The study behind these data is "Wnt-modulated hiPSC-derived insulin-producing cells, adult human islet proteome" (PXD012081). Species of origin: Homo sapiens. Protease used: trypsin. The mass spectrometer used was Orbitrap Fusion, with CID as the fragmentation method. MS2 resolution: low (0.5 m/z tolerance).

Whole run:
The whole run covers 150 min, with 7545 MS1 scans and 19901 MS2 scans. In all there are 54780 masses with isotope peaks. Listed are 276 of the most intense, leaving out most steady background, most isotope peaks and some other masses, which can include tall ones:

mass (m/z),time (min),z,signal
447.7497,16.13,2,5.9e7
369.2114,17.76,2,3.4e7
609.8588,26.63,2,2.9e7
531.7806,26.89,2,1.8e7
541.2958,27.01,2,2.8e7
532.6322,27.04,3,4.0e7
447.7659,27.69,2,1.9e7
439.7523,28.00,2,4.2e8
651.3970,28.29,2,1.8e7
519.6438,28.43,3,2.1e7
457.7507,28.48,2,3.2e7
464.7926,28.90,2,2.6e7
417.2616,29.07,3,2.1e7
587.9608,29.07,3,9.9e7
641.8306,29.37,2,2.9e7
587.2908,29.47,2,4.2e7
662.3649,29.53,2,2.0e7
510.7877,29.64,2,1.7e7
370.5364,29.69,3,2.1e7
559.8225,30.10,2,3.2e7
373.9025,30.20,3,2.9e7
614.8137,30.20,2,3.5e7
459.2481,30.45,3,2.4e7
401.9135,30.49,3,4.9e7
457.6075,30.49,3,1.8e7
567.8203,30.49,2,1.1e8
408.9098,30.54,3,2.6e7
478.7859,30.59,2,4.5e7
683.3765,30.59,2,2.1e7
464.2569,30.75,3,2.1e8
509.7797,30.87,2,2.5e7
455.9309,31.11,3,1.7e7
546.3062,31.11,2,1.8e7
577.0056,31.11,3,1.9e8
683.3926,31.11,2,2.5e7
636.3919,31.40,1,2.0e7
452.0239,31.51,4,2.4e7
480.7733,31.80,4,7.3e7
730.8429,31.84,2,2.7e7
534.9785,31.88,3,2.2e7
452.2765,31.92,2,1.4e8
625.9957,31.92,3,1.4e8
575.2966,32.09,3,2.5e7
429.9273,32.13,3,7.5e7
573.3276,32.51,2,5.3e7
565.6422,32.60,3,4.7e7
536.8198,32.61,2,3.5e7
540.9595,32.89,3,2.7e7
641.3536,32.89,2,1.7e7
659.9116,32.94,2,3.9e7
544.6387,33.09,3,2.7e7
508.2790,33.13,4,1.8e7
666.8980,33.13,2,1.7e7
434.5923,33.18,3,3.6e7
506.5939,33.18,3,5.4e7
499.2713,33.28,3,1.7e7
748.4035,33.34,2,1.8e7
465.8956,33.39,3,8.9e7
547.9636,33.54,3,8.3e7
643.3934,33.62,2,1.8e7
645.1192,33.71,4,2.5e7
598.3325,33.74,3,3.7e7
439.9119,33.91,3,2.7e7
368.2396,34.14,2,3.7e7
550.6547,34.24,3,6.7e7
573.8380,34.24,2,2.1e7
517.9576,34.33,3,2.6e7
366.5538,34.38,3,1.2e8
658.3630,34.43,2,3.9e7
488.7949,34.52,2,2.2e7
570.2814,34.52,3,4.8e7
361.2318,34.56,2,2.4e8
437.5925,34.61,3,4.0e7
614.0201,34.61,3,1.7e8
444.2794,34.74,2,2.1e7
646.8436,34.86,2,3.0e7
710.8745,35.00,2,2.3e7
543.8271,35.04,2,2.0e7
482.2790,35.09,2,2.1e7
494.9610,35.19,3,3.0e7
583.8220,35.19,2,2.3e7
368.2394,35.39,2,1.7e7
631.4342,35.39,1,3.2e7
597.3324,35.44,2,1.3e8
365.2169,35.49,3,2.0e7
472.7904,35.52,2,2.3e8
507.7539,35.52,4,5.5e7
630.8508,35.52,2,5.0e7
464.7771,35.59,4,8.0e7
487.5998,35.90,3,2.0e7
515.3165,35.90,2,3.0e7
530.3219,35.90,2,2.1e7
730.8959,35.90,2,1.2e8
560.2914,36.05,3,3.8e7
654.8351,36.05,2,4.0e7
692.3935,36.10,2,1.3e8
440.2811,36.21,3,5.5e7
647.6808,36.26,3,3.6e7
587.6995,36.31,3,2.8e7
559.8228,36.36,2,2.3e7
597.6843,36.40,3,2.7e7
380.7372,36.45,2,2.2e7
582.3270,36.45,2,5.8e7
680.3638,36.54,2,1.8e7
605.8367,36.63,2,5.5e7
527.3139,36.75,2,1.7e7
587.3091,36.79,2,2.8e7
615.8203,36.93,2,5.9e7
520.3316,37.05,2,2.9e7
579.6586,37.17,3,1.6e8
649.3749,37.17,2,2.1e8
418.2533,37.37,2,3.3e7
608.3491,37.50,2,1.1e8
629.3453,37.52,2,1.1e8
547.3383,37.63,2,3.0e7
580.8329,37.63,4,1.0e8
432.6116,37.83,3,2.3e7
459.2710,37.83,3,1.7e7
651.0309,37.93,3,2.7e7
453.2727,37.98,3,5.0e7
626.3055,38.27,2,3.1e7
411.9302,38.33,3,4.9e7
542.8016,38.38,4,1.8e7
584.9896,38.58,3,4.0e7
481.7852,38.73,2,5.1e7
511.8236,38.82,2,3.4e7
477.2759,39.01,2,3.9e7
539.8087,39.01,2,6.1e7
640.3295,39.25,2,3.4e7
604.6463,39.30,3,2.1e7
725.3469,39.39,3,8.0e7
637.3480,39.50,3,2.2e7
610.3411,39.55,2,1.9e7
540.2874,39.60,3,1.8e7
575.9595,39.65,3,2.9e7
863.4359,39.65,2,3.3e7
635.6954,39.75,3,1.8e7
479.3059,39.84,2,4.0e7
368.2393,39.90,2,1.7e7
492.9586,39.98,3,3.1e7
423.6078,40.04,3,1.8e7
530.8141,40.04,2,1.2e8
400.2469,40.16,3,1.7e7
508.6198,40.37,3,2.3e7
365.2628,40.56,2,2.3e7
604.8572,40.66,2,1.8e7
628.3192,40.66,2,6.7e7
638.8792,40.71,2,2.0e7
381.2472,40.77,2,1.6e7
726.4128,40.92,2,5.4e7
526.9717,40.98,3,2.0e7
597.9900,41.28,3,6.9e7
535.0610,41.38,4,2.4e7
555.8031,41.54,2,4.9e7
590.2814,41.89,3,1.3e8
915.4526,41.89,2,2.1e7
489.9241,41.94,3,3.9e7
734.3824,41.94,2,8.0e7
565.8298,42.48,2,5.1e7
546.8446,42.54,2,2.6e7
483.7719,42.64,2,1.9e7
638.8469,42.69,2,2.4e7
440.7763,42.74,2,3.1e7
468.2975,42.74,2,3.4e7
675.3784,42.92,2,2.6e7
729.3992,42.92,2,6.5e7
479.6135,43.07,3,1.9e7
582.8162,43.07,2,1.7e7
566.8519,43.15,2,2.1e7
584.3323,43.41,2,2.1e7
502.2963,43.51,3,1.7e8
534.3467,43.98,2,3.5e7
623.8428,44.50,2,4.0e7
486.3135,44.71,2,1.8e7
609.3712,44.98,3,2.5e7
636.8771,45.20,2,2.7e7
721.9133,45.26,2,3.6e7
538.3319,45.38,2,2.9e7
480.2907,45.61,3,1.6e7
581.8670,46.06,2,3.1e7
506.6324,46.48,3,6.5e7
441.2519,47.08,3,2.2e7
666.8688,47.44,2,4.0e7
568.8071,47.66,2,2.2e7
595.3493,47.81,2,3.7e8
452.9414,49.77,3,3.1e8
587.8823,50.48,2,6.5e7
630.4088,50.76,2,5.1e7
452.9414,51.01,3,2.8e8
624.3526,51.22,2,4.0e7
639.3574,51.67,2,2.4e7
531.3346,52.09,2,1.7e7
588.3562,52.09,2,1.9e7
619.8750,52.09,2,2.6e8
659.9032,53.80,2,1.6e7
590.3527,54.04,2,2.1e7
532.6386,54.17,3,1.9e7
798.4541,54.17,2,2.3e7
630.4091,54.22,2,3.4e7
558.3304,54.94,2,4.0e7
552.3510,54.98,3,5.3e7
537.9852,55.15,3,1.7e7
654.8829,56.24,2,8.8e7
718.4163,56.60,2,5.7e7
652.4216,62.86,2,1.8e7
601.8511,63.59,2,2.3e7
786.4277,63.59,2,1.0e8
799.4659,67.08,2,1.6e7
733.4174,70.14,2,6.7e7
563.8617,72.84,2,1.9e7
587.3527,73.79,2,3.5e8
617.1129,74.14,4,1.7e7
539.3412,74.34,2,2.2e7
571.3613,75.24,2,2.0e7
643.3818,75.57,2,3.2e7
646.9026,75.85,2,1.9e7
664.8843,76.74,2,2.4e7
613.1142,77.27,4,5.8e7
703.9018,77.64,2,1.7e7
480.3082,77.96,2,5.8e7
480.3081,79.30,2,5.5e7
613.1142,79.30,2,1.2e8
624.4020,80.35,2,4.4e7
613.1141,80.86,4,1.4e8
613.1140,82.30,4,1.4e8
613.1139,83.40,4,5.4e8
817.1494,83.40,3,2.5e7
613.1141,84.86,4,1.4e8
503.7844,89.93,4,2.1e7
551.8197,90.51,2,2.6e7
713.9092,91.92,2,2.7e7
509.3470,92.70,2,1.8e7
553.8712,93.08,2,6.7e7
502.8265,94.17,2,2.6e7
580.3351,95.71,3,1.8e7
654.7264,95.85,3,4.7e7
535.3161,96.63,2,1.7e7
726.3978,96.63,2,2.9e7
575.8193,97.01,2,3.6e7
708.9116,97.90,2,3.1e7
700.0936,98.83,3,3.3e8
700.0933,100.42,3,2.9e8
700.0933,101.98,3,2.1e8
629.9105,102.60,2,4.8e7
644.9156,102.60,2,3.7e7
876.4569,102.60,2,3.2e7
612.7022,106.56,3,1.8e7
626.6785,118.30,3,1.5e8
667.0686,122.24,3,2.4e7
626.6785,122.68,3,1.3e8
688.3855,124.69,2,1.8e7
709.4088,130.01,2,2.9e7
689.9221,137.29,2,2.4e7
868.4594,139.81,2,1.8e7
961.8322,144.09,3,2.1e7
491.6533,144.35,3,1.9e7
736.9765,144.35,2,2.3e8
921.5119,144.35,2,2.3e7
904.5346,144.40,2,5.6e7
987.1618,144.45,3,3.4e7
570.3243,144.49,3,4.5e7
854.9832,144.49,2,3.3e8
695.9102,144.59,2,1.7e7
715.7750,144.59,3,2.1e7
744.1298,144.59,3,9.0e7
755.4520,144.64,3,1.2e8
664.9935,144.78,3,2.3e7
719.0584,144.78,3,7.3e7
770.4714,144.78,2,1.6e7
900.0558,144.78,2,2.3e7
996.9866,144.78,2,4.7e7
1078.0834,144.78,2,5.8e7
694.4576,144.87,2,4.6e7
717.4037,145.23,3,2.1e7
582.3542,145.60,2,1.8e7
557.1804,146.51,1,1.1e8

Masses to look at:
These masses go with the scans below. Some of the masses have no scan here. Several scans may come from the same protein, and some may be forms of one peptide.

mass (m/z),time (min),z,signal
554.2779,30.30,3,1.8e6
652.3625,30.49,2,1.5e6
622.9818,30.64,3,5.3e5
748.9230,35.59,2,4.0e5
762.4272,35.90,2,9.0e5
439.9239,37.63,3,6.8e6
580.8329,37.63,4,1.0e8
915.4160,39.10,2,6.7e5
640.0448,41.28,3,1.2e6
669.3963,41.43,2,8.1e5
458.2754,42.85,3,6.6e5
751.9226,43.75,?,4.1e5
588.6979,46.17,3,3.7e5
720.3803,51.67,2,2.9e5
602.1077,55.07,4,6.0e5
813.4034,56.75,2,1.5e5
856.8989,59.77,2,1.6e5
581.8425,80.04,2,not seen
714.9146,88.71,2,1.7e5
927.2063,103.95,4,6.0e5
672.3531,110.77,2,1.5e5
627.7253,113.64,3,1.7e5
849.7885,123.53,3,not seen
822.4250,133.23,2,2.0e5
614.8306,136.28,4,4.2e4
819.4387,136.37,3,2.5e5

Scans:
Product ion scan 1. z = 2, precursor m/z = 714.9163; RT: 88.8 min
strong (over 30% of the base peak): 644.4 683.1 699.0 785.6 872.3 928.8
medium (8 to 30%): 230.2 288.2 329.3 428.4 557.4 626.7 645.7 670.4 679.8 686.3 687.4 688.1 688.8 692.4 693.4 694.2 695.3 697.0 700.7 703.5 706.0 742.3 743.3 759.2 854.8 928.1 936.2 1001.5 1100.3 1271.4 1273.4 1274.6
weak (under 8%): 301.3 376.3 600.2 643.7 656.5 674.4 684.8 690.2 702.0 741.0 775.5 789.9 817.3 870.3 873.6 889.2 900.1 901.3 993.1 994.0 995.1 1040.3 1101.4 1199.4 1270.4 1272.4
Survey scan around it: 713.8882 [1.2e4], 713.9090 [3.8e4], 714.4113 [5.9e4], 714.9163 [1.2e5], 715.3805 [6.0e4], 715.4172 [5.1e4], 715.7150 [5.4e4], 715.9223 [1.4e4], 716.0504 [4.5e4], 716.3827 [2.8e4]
Candidates, best first:
1. [+229.1629]-VVELDSPATLR (confident)
Ions assigned: y2 288.2 | y6 644.4 | y7 759.2 | y8 872.3 | y9 1001.5 | b1 329.3 | b2 428.4 | b4 670.4 | b5 785.6 | y7-NH3 742.3 | a1 301.3 | b3 or y5 557.4 | precursor-H2O++ 706.0

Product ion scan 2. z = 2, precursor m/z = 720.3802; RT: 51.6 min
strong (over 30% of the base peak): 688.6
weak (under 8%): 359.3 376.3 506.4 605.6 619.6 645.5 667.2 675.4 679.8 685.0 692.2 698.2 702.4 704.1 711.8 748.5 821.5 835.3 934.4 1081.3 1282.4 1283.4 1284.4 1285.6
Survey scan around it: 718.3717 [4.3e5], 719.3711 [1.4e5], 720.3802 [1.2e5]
Candidates, best first:
1. [+229.1629]-M[+15.9949]ESVFNQAIR (fairly confident)
Ions assigned: y8 934.4

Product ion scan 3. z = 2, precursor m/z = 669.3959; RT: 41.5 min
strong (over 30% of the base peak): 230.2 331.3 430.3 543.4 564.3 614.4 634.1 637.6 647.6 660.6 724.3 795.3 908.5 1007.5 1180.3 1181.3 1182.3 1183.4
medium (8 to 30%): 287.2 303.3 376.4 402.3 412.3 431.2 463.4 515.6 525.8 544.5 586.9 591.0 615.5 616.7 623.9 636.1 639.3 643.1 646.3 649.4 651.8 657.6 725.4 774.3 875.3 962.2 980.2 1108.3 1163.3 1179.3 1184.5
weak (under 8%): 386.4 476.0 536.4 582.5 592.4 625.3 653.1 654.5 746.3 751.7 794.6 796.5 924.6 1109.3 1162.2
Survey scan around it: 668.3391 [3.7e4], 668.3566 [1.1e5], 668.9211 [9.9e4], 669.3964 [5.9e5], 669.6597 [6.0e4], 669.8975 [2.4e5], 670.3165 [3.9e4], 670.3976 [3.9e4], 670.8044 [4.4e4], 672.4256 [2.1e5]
Candidates, best first:
1. [+229.1629]-TVLAC[+57.0215]TSK[+229.1629] (confident)
Ions assigned: y1 376.4 | y2 463.4 | y3 564.3 | y4 724.3 | y5 795.3 | y6 908.5 | y7 1007.5 | b1 331.3 | b2 430.3 | b3 543.4 | b4 614.4 | b6 875.3 | b2-H2O 412.3 | a1 303.3 | a2 402.3 | precursor-H2O++ 660.6 | b2 M+1 431.2 | b3 M+1 544.5 | b4 M+1 615.5 | y4 M+1 725.4 | y5 M+1 796.5

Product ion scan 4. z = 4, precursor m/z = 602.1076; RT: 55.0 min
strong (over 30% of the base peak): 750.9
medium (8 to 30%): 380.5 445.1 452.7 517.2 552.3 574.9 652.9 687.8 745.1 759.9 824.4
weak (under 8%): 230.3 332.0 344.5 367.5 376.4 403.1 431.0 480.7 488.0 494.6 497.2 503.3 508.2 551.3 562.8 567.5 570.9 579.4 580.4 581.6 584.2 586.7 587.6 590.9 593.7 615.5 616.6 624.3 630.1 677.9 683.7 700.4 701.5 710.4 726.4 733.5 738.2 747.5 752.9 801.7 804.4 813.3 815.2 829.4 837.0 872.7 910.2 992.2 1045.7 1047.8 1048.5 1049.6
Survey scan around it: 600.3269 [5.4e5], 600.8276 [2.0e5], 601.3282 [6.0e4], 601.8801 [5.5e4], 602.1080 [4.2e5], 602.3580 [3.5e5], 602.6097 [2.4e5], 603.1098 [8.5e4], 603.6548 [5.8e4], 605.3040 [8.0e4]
Candidates, best first:
1. [+229.1629]-K[+229.1629]GDEVDGVDEVAK[+229.1629]K[+229.1629] (confident)
Ions assigned: y1 376.4 | y3++ 403.1 | y4++ 452.7 | y5++ 517.2 | y8++ 652.9 | y10++ 759.9 | y11++ 824.4 | b3++ 380.5 | b4++ 445.1 | b6++ 552.3 | b7++ 580.4 | b8++ 630.1 | b9++ 687.8 | b11++ 801.7 | y10-H2O++ or y10-NH3++ 750.9

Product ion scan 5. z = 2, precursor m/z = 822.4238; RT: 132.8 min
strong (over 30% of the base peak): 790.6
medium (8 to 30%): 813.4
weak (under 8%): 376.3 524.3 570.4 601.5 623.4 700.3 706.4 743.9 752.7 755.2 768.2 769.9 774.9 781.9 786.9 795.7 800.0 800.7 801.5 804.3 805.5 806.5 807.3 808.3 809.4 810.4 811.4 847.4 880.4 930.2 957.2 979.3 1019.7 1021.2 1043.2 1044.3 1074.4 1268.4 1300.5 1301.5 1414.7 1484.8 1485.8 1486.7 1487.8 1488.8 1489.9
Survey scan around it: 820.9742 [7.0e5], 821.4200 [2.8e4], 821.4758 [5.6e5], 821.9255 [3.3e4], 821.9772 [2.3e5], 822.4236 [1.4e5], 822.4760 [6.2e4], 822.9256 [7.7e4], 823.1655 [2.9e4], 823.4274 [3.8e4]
Candidates, best first:
1. [+229.1629]-QQDVFM[+15.9949]FLTNR (fairly confident)
Ions assigned: b3 601.5 | b4 700.3 | precursor-H2O++ 813.4

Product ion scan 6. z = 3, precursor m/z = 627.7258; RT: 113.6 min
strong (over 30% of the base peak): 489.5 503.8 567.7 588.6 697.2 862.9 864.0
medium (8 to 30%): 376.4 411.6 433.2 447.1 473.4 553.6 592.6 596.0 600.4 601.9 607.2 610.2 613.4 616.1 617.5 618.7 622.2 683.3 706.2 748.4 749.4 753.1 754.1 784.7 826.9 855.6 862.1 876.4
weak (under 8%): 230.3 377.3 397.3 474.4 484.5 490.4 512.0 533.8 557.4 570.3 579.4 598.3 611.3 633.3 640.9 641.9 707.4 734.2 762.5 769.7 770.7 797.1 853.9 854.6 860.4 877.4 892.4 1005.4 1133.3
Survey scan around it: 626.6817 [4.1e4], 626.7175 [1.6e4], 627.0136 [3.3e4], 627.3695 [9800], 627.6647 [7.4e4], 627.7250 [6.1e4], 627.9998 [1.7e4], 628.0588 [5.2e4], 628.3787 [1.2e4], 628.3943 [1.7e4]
Candidates, best first:
1. [+229.1629]-K[+229.1629]FSAIQMQLK[+229.1629] (confident)
Ions assigned: y1 376.4 | y2 489.5 | y3 617.5 | y4 748.4 | y5 876.4 | b3++ 411.6 | b4 892.4 | b4++ 447.1 | b6++ 567.7 | b8++ 697.2 | y3-NH3 600.4 | precursor-H2O+++ 622.2 | y1 M+1 377.3 | y2 M+1 490.4 | y4 M+1 749.4 | y5 M+1 877.4

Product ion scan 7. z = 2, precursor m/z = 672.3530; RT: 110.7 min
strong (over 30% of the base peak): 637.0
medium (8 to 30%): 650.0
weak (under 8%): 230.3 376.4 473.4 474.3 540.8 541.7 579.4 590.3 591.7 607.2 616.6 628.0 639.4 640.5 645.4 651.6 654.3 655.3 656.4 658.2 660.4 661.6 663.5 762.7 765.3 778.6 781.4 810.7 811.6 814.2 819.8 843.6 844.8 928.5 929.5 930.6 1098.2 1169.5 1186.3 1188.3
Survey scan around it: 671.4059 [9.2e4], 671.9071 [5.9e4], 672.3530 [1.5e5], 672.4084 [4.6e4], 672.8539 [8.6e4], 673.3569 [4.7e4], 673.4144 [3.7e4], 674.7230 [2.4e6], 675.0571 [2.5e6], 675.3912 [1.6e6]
Candidates, best first:
1. [+229.1629]-C[+57.0215]FLDSAFVR (fairly confident)
Ions assigned: y5 579.4 | b3 650.0 | b4 765.3 | precursor-H2O++ 663.5

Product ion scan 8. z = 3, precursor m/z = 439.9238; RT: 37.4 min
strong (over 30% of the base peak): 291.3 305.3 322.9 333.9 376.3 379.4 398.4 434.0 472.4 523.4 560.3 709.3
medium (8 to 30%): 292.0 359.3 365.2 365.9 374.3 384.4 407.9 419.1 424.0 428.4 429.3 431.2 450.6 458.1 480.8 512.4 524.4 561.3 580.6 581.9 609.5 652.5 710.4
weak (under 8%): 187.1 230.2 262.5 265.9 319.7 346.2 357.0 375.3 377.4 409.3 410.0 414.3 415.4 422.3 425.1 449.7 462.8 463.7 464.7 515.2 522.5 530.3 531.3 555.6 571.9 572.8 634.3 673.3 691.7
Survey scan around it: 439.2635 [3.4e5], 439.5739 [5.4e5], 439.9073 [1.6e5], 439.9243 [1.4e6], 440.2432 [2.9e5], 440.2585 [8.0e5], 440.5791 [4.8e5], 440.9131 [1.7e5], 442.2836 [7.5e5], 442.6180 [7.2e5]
Candidates, best first:
1. [+229.1629]-ELHGEFK[+229.1629] (confident)
Ions assigned: y1 376.3 | y2 523.4 | y3 652.5 | y4 709.3 | y5++ 424.0 | b1 359.3 | b3 609.5 | b3++ 305.3 | b4++ 333.9 | b5++ 398.4 | precursor-H2O+++ 434.0 | y1 M+1 377.4 | y2 M+1 524.4 | y4 M+1 710.4

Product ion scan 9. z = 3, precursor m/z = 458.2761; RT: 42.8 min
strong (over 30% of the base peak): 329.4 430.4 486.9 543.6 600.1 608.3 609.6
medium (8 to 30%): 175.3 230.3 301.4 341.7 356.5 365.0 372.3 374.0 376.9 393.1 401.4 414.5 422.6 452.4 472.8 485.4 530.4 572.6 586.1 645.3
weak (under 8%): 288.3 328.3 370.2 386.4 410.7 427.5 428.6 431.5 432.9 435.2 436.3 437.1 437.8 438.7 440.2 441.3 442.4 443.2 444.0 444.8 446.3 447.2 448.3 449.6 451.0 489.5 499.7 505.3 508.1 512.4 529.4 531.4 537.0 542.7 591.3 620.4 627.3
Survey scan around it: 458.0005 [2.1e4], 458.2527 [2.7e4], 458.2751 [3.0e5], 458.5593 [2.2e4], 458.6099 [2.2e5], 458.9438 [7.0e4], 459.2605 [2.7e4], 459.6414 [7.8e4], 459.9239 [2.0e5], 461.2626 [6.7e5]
Candidates, best first:
1. [+229.1629]-AALSRDEILR (confident)
Ions assigned: y1 175.3 | y2 288.3 | y4 530.4 | y5 645.3 | b1 301.4 | b2 372.3 | b3 485.4 | b4 572.6 | b5++ 365.0 | b6++ 422.6 | b7++ 486.9 | b8++ 543.6 | b9++ 600.1 | y3 or y6++ 401.4 | precursor-H2O+++ 452.4 | y4 M+1 531.4

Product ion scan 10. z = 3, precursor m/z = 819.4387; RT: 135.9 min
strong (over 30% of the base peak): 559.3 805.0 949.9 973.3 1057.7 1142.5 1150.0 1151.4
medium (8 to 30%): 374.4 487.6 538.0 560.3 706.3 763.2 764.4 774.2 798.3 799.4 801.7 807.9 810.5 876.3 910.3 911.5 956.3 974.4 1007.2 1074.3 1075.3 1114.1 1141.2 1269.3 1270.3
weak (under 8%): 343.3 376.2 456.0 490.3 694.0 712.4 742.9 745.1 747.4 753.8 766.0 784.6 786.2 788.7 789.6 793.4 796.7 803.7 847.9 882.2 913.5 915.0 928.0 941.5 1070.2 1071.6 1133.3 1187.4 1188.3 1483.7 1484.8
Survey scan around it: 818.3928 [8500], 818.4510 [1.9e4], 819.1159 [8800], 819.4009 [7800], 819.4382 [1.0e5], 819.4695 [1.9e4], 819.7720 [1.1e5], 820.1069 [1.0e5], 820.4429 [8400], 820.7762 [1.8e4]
Candidates, best first:
1. [+229.1629]-LTDFGFC[+57.0215]AQITPEQSK[+229.1629]R (confident)
Ions assigned: y4 747.4 | y4++ 374.4 | y5 876.3 | y6 973.3 | y7 1074.3 | y7++ 538.0 | y8 1187.4 | y10++ 694.0 | y11++ 774.2 | y14++ 949.9 | y15++ 1007.2 | y16++ 1057.7 | b4 706.3 | b5 763.2 | b6 910.3 | b7 1070.2 | b9 1269.3 | y6-NH3 956.3 | a6 882.2 | b3 or y12-H2O+++ 559.3 | b8 or b16++ 1141.2 | b5 M+1 764.4 | b6 M+1 911.5 | y6 M+1 974.4 | y7 M+1 1075.3 | y8 M+1 1188.3

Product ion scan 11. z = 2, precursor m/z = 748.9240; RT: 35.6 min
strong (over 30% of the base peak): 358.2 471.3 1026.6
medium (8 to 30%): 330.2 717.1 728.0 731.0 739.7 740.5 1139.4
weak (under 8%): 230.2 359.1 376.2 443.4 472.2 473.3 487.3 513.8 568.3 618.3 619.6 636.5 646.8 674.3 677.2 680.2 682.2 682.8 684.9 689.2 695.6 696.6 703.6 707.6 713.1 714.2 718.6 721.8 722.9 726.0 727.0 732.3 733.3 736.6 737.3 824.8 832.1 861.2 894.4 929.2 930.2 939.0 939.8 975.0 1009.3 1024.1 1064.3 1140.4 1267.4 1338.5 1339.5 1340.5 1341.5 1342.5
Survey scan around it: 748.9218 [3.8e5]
Candidates, best first:
1. [+229.1629]-QLPPSAATVNNR (confident)
Ions assigned: y6 674.3 | y10 1026.6 | y10++ 513.8 | y11 1139.4 | b1 358.2 | b2 471.3 | b3 568.3 | b7 894.4 | a1 330.2 | a2 443.4 | precursor-H2O++ 739.7 | b1 M+1 359.1 | b2 M+1 472.2 | y11 M+1 1140.4

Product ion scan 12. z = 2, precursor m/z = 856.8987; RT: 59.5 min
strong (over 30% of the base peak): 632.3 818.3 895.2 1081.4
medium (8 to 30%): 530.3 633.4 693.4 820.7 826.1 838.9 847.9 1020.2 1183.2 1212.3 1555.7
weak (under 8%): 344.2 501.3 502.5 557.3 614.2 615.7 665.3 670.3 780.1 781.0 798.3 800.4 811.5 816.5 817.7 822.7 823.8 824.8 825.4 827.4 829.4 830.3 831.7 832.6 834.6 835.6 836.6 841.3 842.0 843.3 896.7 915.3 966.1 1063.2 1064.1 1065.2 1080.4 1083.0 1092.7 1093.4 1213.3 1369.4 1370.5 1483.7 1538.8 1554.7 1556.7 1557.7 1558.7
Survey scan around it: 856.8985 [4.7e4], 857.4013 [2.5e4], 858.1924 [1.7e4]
Candidates, best first:
1. [+229.1629]-NWYSDADMPASAR (confident)
Ions assigned: y5 501.3 | y6 632.3 | y8 818.3 | y10 1020.2 | y11 1183.2 | y12 1369.4 | b1 344.2 | b2 530.3 | b3 693.4 | b5 895.2 | b7 1081.4 | b8 1212.3 | b12 1538.8 | y6-H2O 614.2 | y8-H2O 800.4 | y9-H2O 915.3 | a3 665.3 | precursor-H2O++ 847.9 | y6 M+1 633.4 | b8 M+1 1213.3 | y12 M+1 1370.5

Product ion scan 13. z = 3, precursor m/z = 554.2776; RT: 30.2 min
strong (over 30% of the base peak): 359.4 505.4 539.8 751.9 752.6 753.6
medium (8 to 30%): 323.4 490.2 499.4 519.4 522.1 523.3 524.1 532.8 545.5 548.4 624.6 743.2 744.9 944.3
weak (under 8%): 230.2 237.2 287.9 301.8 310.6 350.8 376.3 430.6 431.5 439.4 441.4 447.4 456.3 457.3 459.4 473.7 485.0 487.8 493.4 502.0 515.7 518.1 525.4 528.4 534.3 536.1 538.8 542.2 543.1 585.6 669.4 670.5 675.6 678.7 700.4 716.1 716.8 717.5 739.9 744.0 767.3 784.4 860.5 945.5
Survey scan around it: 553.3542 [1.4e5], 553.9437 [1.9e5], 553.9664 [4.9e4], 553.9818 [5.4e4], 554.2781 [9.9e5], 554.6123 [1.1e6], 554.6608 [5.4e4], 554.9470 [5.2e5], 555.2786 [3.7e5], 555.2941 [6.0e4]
Candidates, best first:
1. [+229.1629]-SREDC[+57.0215]C[+57.0215]TK[+229.1629]F (confident)
Ions assigned: y2 523.3 | y3 624.6 | y4 784.4 | y5 944.3 | b4++ 359.4 | b6++ 519.4 | b8+++ 499.4 | y2-H2O 505.4 | precursor-H2O+++ 548.4 | y5 M+1 945.5

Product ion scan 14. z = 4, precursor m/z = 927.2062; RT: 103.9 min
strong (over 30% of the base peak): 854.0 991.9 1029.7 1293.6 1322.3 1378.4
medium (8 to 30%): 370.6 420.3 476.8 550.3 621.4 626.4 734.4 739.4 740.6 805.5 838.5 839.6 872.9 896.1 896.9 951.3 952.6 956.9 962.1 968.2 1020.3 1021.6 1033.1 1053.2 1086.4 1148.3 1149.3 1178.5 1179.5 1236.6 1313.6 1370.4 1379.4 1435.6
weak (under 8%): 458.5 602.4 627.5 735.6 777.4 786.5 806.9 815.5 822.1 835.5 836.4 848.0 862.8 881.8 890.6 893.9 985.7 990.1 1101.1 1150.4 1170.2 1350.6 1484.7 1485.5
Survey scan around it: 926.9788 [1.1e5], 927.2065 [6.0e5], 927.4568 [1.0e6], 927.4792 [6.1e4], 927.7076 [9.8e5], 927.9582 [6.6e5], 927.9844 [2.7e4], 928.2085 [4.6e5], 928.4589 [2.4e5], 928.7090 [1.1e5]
Candidates, best first:
1. [+229.1629]-NNPAIVIIGNN[+0.9840]GQIHYDHQNDGASQALASC[+57.0215]QR (doubtful)
2. [+229.1629]-N[+0.9840]NPAIVIIGNNGQIHYDHQNDGASQALASC[+57.0215]QR (doubtful)
3. [+229.1629]-NN[+0.9840]PAIVIIGNNGQIHYDHQNDGASQALASC[+57.0215]QR (doubtful)
4. [+229.1629]-NNPAIVIIGN[+0.9840]NGQIHYDHQNDGASQALASC[+57.0215]QR (doubtful)
The site of the modification is ambiguous.
Ions assigned (first sequence): y4 550.3 | y5 621.4 | y6 734.4 | y7 805.5 | y15++ 822.1 | y18++ 1029.7 | y19++ 1086.4 | y21++ 1178.5 | y25++ 1378.4 | y26+++ 956.9 | y27++ 1484.7 | y27+++ 990.1 | b4 626.4 | b5 739.4 | b6 838.5 | b11 1350.6 | b18++ 1101.1 | b25+++ 968.2 | b26+++ 991.9 | b28+++ 1053.2 | y9 or y18-H2O++ 1020.3 | b4 M+1 627.5 | b6 M+1 839.6

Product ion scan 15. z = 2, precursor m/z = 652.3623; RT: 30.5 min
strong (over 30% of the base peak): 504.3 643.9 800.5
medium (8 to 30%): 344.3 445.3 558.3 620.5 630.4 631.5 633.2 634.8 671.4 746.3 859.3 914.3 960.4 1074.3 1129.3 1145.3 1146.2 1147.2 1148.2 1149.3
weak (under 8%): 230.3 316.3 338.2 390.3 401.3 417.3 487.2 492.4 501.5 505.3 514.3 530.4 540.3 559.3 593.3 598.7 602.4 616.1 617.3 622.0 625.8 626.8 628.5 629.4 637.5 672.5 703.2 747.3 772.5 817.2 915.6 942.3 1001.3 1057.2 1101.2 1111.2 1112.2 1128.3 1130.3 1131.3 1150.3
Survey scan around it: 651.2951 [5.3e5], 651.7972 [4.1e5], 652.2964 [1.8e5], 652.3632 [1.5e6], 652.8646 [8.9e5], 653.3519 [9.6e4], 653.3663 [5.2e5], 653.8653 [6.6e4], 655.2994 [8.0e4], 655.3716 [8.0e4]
Candidates, best first:
1. [+229.1629]-NTLLENSQR (confident)
Ions assigned: y3 390.3 | y4 504.3 | y5 633.2 | y6 746.3 | y7 859.3 | y8 960.4 | b1 344.3 | b2 445.3 | b3 558.3 | b4 671.4 | b5 800.5 | b6 914.3 | b8 1129.3 | y4-NH3 487.2 | b3-H2O 540.3 | a1 316.3 | a2 417.3 | y4 M+1 505.3 | b3 M+1 559.3 | b4 M+1 672.5 | y6 M+1 747.3 | b8 M+1 1130.3

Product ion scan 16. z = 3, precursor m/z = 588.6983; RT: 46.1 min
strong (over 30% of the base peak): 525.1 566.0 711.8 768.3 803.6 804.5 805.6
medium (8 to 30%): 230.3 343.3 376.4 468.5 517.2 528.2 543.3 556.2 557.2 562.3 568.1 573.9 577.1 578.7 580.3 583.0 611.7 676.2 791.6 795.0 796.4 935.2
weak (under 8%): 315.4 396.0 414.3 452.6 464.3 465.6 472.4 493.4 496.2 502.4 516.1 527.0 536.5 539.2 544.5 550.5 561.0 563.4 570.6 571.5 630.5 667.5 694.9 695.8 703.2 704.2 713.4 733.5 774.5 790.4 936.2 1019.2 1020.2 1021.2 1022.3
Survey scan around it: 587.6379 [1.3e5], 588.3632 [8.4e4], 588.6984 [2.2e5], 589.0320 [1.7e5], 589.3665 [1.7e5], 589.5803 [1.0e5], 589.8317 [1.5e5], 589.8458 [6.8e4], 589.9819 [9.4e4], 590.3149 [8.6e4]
Candidates, best first:
1. [+229.1629]-LAESGSSLGK[+229.1629]K[+229.1629] (confident)
Ions assigned: y1 376.4 | y2 733.5 | y3 790.4 | y7++ 568.1 | y8++ 611.7 | y9++ 676.2 | y10++ 711.8 | b1 343.3 | b2 414.3 | b3 543.3 | b4 630.5 | b6 774.5 | b10++ 694.9 | precursor-H2O+++ 583.0

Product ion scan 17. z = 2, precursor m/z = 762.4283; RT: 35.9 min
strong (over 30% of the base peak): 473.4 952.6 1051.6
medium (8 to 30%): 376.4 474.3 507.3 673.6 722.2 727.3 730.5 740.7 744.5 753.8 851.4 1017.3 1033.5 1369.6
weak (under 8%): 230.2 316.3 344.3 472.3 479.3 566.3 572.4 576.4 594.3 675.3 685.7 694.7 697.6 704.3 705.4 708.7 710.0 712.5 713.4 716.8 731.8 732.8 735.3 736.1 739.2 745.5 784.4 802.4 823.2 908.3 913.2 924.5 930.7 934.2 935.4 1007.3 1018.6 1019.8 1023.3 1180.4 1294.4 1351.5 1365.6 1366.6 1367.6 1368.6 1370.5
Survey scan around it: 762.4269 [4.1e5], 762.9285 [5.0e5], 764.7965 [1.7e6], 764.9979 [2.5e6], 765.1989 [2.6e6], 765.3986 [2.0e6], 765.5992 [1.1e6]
Candidates, best first:
1. [+229.1629]-NYSQETVPK[+229.1629] (confident)
Ions assigned: y1 376.4 | y2 473.4 | y3 572.4 | y4 673.6 | y5 802.4 | y6 930.7 | b1 344.3 | b2 507.3 | b3 594.3 | b4 722.2 | b5 851.4 | b6 952.6 | b7 1051.6 | y5-H2O 784.4 | b3-H2O 576.4 | b7-H2O 1033.5 | a1 316.3 | a2 479.3 | a3 566.3 | a6 924.5 | y2 M+1 474.3

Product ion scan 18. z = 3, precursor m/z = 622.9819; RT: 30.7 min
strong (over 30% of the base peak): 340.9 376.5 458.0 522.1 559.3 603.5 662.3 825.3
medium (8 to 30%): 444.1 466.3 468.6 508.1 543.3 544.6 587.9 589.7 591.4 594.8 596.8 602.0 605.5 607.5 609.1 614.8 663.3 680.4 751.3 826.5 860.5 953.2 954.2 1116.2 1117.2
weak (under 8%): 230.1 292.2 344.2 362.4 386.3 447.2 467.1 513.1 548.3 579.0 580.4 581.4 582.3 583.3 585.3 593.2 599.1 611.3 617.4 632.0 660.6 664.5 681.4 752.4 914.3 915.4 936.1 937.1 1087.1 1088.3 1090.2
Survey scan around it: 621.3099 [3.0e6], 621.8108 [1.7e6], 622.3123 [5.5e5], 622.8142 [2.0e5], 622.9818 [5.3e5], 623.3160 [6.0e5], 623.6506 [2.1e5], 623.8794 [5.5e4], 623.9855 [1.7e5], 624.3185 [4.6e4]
Candidates, best first:
1. [+229.1629]-AIEHAYQYGGTANSR (confident)
Ions assigned: y4 447.2 | y5 548.3 | y7 662.3 | y8 825.3 | y9 953.2 | b3 543.3 | b4 680.4 | b4++ 340.9 | b5 751.3 | b6++ 458.0 | b7++ 522.1 | b8++ 603.5 | b9++ 632.0 | b10++ 660.6 | a2 386.3 | b5++ or y3 376.5 | y7 M+1 663.3 | b4 M+1 681.4 | b5 M+1 752.4 | y9 M+1 954.2

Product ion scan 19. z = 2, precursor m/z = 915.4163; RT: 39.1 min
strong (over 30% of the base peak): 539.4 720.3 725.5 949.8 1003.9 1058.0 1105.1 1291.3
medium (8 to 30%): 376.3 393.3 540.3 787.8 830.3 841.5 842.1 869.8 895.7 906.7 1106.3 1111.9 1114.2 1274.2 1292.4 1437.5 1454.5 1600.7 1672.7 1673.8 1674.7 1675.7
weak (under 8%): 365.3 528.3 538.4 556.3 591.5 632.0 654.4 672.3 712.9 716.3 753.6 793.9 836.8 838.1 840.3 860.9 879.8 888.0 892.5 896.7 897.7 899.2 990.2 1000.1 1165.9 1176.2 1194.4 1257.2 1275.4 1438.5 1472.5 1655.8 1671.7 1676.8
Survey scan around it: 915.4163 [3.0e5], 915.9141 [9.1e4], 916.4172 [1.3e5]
Candidates, best first:
1. [+229.1629]-YYC[+57.0215]NC[+57.0215]DADYK[+229.1629] (confident)
Ions assigned: y1 376.3 | y2 539.4 | y3 654.4 | y4 725.5 | y5 840.3 | y7 1114.2 | y9 1437.5 | b1 393.3 | b2 556.3 | b3 716.3 | b4 830.3 | b5 990.2 | b6 1105.1 | b7 1176.2 | b8 1291.3 | b9 1454.5 | y8-NH3 1257.2 | a1 365.3 | a2 528.3 | y8 or b8-NH3 1274.2 | y2 M+1 540.3 | b6 M+1 1106.3 | b8 M+1 1292.4 | y9 M+1 1438.5

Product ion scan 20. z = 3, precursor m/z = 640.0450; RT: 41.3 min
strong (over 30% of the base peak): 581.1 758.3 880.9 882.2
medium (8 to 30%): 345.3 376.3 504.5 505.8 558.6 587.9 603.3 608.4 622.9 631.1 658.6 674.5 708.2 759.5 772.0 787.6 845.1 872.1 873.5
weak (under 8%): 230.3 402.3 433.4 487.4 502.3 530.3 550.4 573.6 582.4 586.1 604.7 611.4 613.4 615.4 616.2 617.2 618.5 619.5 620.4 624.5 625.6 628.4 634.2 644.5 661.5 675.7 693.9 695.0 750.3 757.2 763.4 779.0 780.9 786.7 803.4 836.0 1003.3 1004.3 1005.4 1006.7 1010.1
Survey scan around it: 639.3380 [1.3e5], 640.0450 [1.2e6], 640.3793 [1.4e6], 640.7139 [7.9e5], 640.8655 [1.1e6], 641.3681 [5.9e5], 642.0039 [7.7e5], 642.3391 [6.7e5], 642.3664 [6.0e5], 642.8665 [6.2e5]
Candidates, best first:
1. [+229.1629]-N[+0.9840]GQIDK[+229.1629]EAVQK[+229.1629] (confident)
Ions assigned: y1 376.3 | y2 504.5 | y3 603.3 | y4 674.5 | y6++ 581.1 | y8++ 695.0 | y10++ 787.6 | b1 345.3 | b3 530.3 | b6++ 558.6 | b7++ 622.9 | b8++ 658.6 | b9++ 708.2 | b10++ 772.0 | y2-NH3 487.4 | a3 502.3 | a4 615.4

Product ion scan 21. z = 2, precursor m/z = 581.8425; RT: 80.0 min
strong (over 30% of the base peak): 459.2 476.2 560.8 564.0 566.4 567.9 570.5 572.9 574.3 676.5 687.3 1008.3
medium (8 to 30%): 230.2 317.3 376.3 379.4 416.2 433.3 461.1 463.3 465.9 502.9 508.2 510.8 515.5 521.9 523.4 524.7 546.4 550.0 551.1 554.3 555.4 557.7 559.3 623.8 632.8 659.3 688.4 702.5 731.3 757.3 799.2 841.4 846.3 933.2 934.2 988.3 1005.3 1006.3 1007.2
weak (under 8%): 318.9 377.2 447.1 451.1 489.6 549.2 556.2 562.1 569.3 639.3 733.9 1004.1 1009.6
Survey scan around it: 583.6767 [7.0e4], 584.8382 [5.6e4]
Candidates, best first:
1. [+229.1629]-SGSLLPGFR (confident)
Ions assigned: y4 476.2 | y6 702.5 | y8 846.3 | b1 317.3 | b3 461.1 | b4 574.3 | b5 687.3 | b7 841.4 | b8 988.3 | a3 433.3 | precursor-H2O++ 572.9 | b5 M+1 688.4

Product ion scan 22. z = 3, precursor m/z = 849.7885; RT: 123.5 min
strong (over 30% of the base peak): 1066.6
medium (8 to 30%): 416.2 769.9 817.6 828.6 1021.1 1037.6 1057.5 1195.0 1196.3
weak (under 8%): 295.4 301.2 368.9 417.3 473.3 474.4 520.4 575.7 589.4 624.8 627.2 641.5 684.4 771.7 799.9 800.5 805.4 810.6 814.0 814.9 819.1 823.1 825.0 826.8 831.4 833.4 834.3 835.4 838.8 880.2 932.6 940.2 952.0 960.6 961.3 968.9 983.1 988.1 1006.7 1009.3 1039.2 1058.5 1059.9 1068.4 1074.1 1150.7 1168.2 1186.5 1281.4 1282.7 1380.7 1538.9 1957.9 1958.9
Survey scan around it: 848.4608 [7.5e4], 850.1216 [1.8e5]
Candidates, best first:
1. [+229.1629]-ADPNGPVEGTVIESFTDK[+229.1629]GR (confident)
Ions assigned: y3 589.4 | y3++ 295.4 | y5 805.4 | y7++ 520.4 | y9++ 641.5 | y10 1380.7 | y12 1538.9 | y12++ 769.9 | y15++ 932.6 | b1 301.2 | b2 416.2 | b4 627.2 | b5 684.4 | y16-H2O++ 952.0 | y18-H2O++ 1057.5 | b11-H2O++ 624.8 | b9 or y18++ 1066.6 | b2 M+1 417.3

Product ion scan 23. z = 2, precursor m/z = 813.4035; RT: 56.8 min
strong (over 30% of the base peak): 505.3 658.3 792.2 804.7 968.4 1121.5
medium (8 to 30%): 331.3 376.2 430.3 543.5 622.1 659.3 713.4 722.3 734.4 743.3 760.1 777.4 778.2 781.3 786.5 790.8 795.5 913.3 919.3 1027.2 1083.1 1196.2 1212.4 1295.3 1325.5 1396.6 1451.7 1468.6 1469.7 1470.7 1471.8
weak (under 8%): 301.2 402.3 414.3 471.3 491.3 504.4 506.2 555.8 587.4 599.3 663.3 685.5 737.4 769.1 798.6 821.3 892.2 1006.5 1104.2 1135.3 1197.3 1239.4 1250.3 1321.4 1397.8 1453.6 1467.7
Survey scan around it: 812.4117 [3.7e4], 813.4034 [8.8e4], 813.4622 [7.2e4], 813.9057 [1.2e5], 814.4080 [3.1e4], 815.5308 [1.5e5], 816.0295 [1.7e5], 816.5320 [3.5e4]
Candidates, best first:
1. [+229.1629]-TVLDFNSDSNER (confident)
Ions assigned: y4 505.3 | y7 821.3 | y8 968.4 | y11 1295.3 | b1 331.3 | b2 430.3 | b3 543.5 | b4 658.3 | b6 919.3 | b7 1006.5 | b8 1121.5 | b11 1451.7 | a2 402.3 | a5 777.4 | precursor-H2O++ 804.7 | y4 M+1 506.2 | b4 M+1 659.3

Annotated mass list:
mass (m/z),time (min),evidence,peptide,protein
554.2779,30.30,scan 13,[+229.1629]-SREDC[+57.0215]C[+57.0215]TK[+229.1629]F,GPM6B
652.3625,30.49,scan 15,[+229.1629]-NTLLENSQR,SPATA20
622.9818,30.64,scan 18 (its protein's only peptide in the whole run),[+229.1629]-AIEHAYQYGGTANSR,LAMA4 (rests on one peptide)
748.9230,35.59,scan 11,[+229.1629]-QLPPSAATVNNR,SPATA20
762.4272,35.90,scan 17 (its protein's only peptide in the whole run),[+229.1629]-NYSQETVPK[+229.1629],KIAA1217 (rests on one peptide)
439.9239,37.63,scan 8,[+229.1629]-ELHGEFK[+229.1629],GPM6B
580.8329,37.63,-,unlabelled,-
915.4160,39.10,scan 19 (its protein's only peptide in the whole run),[+229.1629]-YYC[+57.0215]NC[+57.0215]DADYK[+229.1629],CNTNAP2 (rests on one peptide)
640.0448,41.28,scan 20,[+229.1629]-N[+0.9840]GQIDK[+229.1629]EAVQK[+229.1629],PFKP
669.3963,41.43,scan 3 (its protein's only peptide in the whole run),[+229.1629]-TVLAC[+57.0215]TSK[+229.1629],ZBTB16 (rests on one peptide)
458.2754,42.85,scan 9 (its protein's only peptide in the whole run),[+229.1629]-AALSRDEILR,MOCS3 (rests on one peptide)
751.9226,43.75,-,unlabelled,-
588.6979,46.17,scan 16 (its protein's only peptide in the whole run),[+229.1629]-LAESGSSLGK[+229.1629]K[+229.1629],FLAD1 (rests on one peptide)
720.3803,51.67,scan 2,[+229.1629]-M[+15.9949]ESVFNQAIR,CYFIP2
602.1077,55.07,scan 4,[+229.1629]-K[+229.1629]GDEVDGVDEVAK[+229.1629]K[+229.1629],PARP1
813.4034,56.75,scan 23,[+229.1629]-TVLDFNSDSNER,THSD7B
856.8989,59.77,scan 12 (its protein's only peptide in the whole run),[+229.1629]-NWYSDADMPASAR,ALPI (rests on one peptide)
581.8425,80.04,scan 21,[+229.1629]-SGSLLPGFR,THSD7B
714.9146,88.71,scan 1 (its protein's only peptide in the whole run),[+229.1629]-VVELDSPATLR,ABCC10 (rests on one peptide)
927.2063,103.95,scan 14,[+229.1629]-NNPAIVIIGNN[+0.9840]GQIHYDHQNDGASQALASC[+57.0215]QR (site uncertain),LMAN1
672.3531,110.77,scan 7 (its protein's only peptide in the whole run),[+229.1629]-C[+57.0215]FLDSAFVR,CACNA1H (rests on one peptide)
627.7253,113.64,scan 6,[+229.1629]-K[+229.1629]FSAIQMQLK[+229.1629],PBX2 (or a close relative)
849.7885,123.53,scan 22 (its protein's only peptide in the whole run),[+229.1629]-ADPNGPVEGTVIESFTDK[+229.1629]GR,MTIF2 (rests on one peptide)
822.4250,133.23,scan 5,[+229.1629]-QQDVFM[+15.9949]FLTNR,PLOD1
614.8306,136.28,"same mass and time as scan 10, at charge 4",[+229.1629]-LTDFGFC[+57.0215]AQITPEQSK[+229.1629]R,PAK2 (or a close relative)
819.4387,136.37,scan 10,[+229.1629]-LTDFGFC[+57.0215]AQITPEQSK[+229.1629]R,PAK2 (or a close relative)

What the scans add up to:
- Scans 8 and 13: 2 peptides of Neuronal membrane glycoprotein M6-b (GPM6B, Q13491). These scans cover residues 118-124 and 257-265 of its 265 residues.
- Scans 11 and 15: 2 peptides of Spermatogenesis-associated protein 20 (SPATA20, Q8TB22). These scans cover residues 210-218 and 235-246 of its 786 residues.
- Scans 21 and 23: 2 peptides of Thrombospondin type-1 domain-containing protein 7B (THSD7B, Q9C0I4). These scans cover residues 265-276 and 354-362 of its 1606 residues.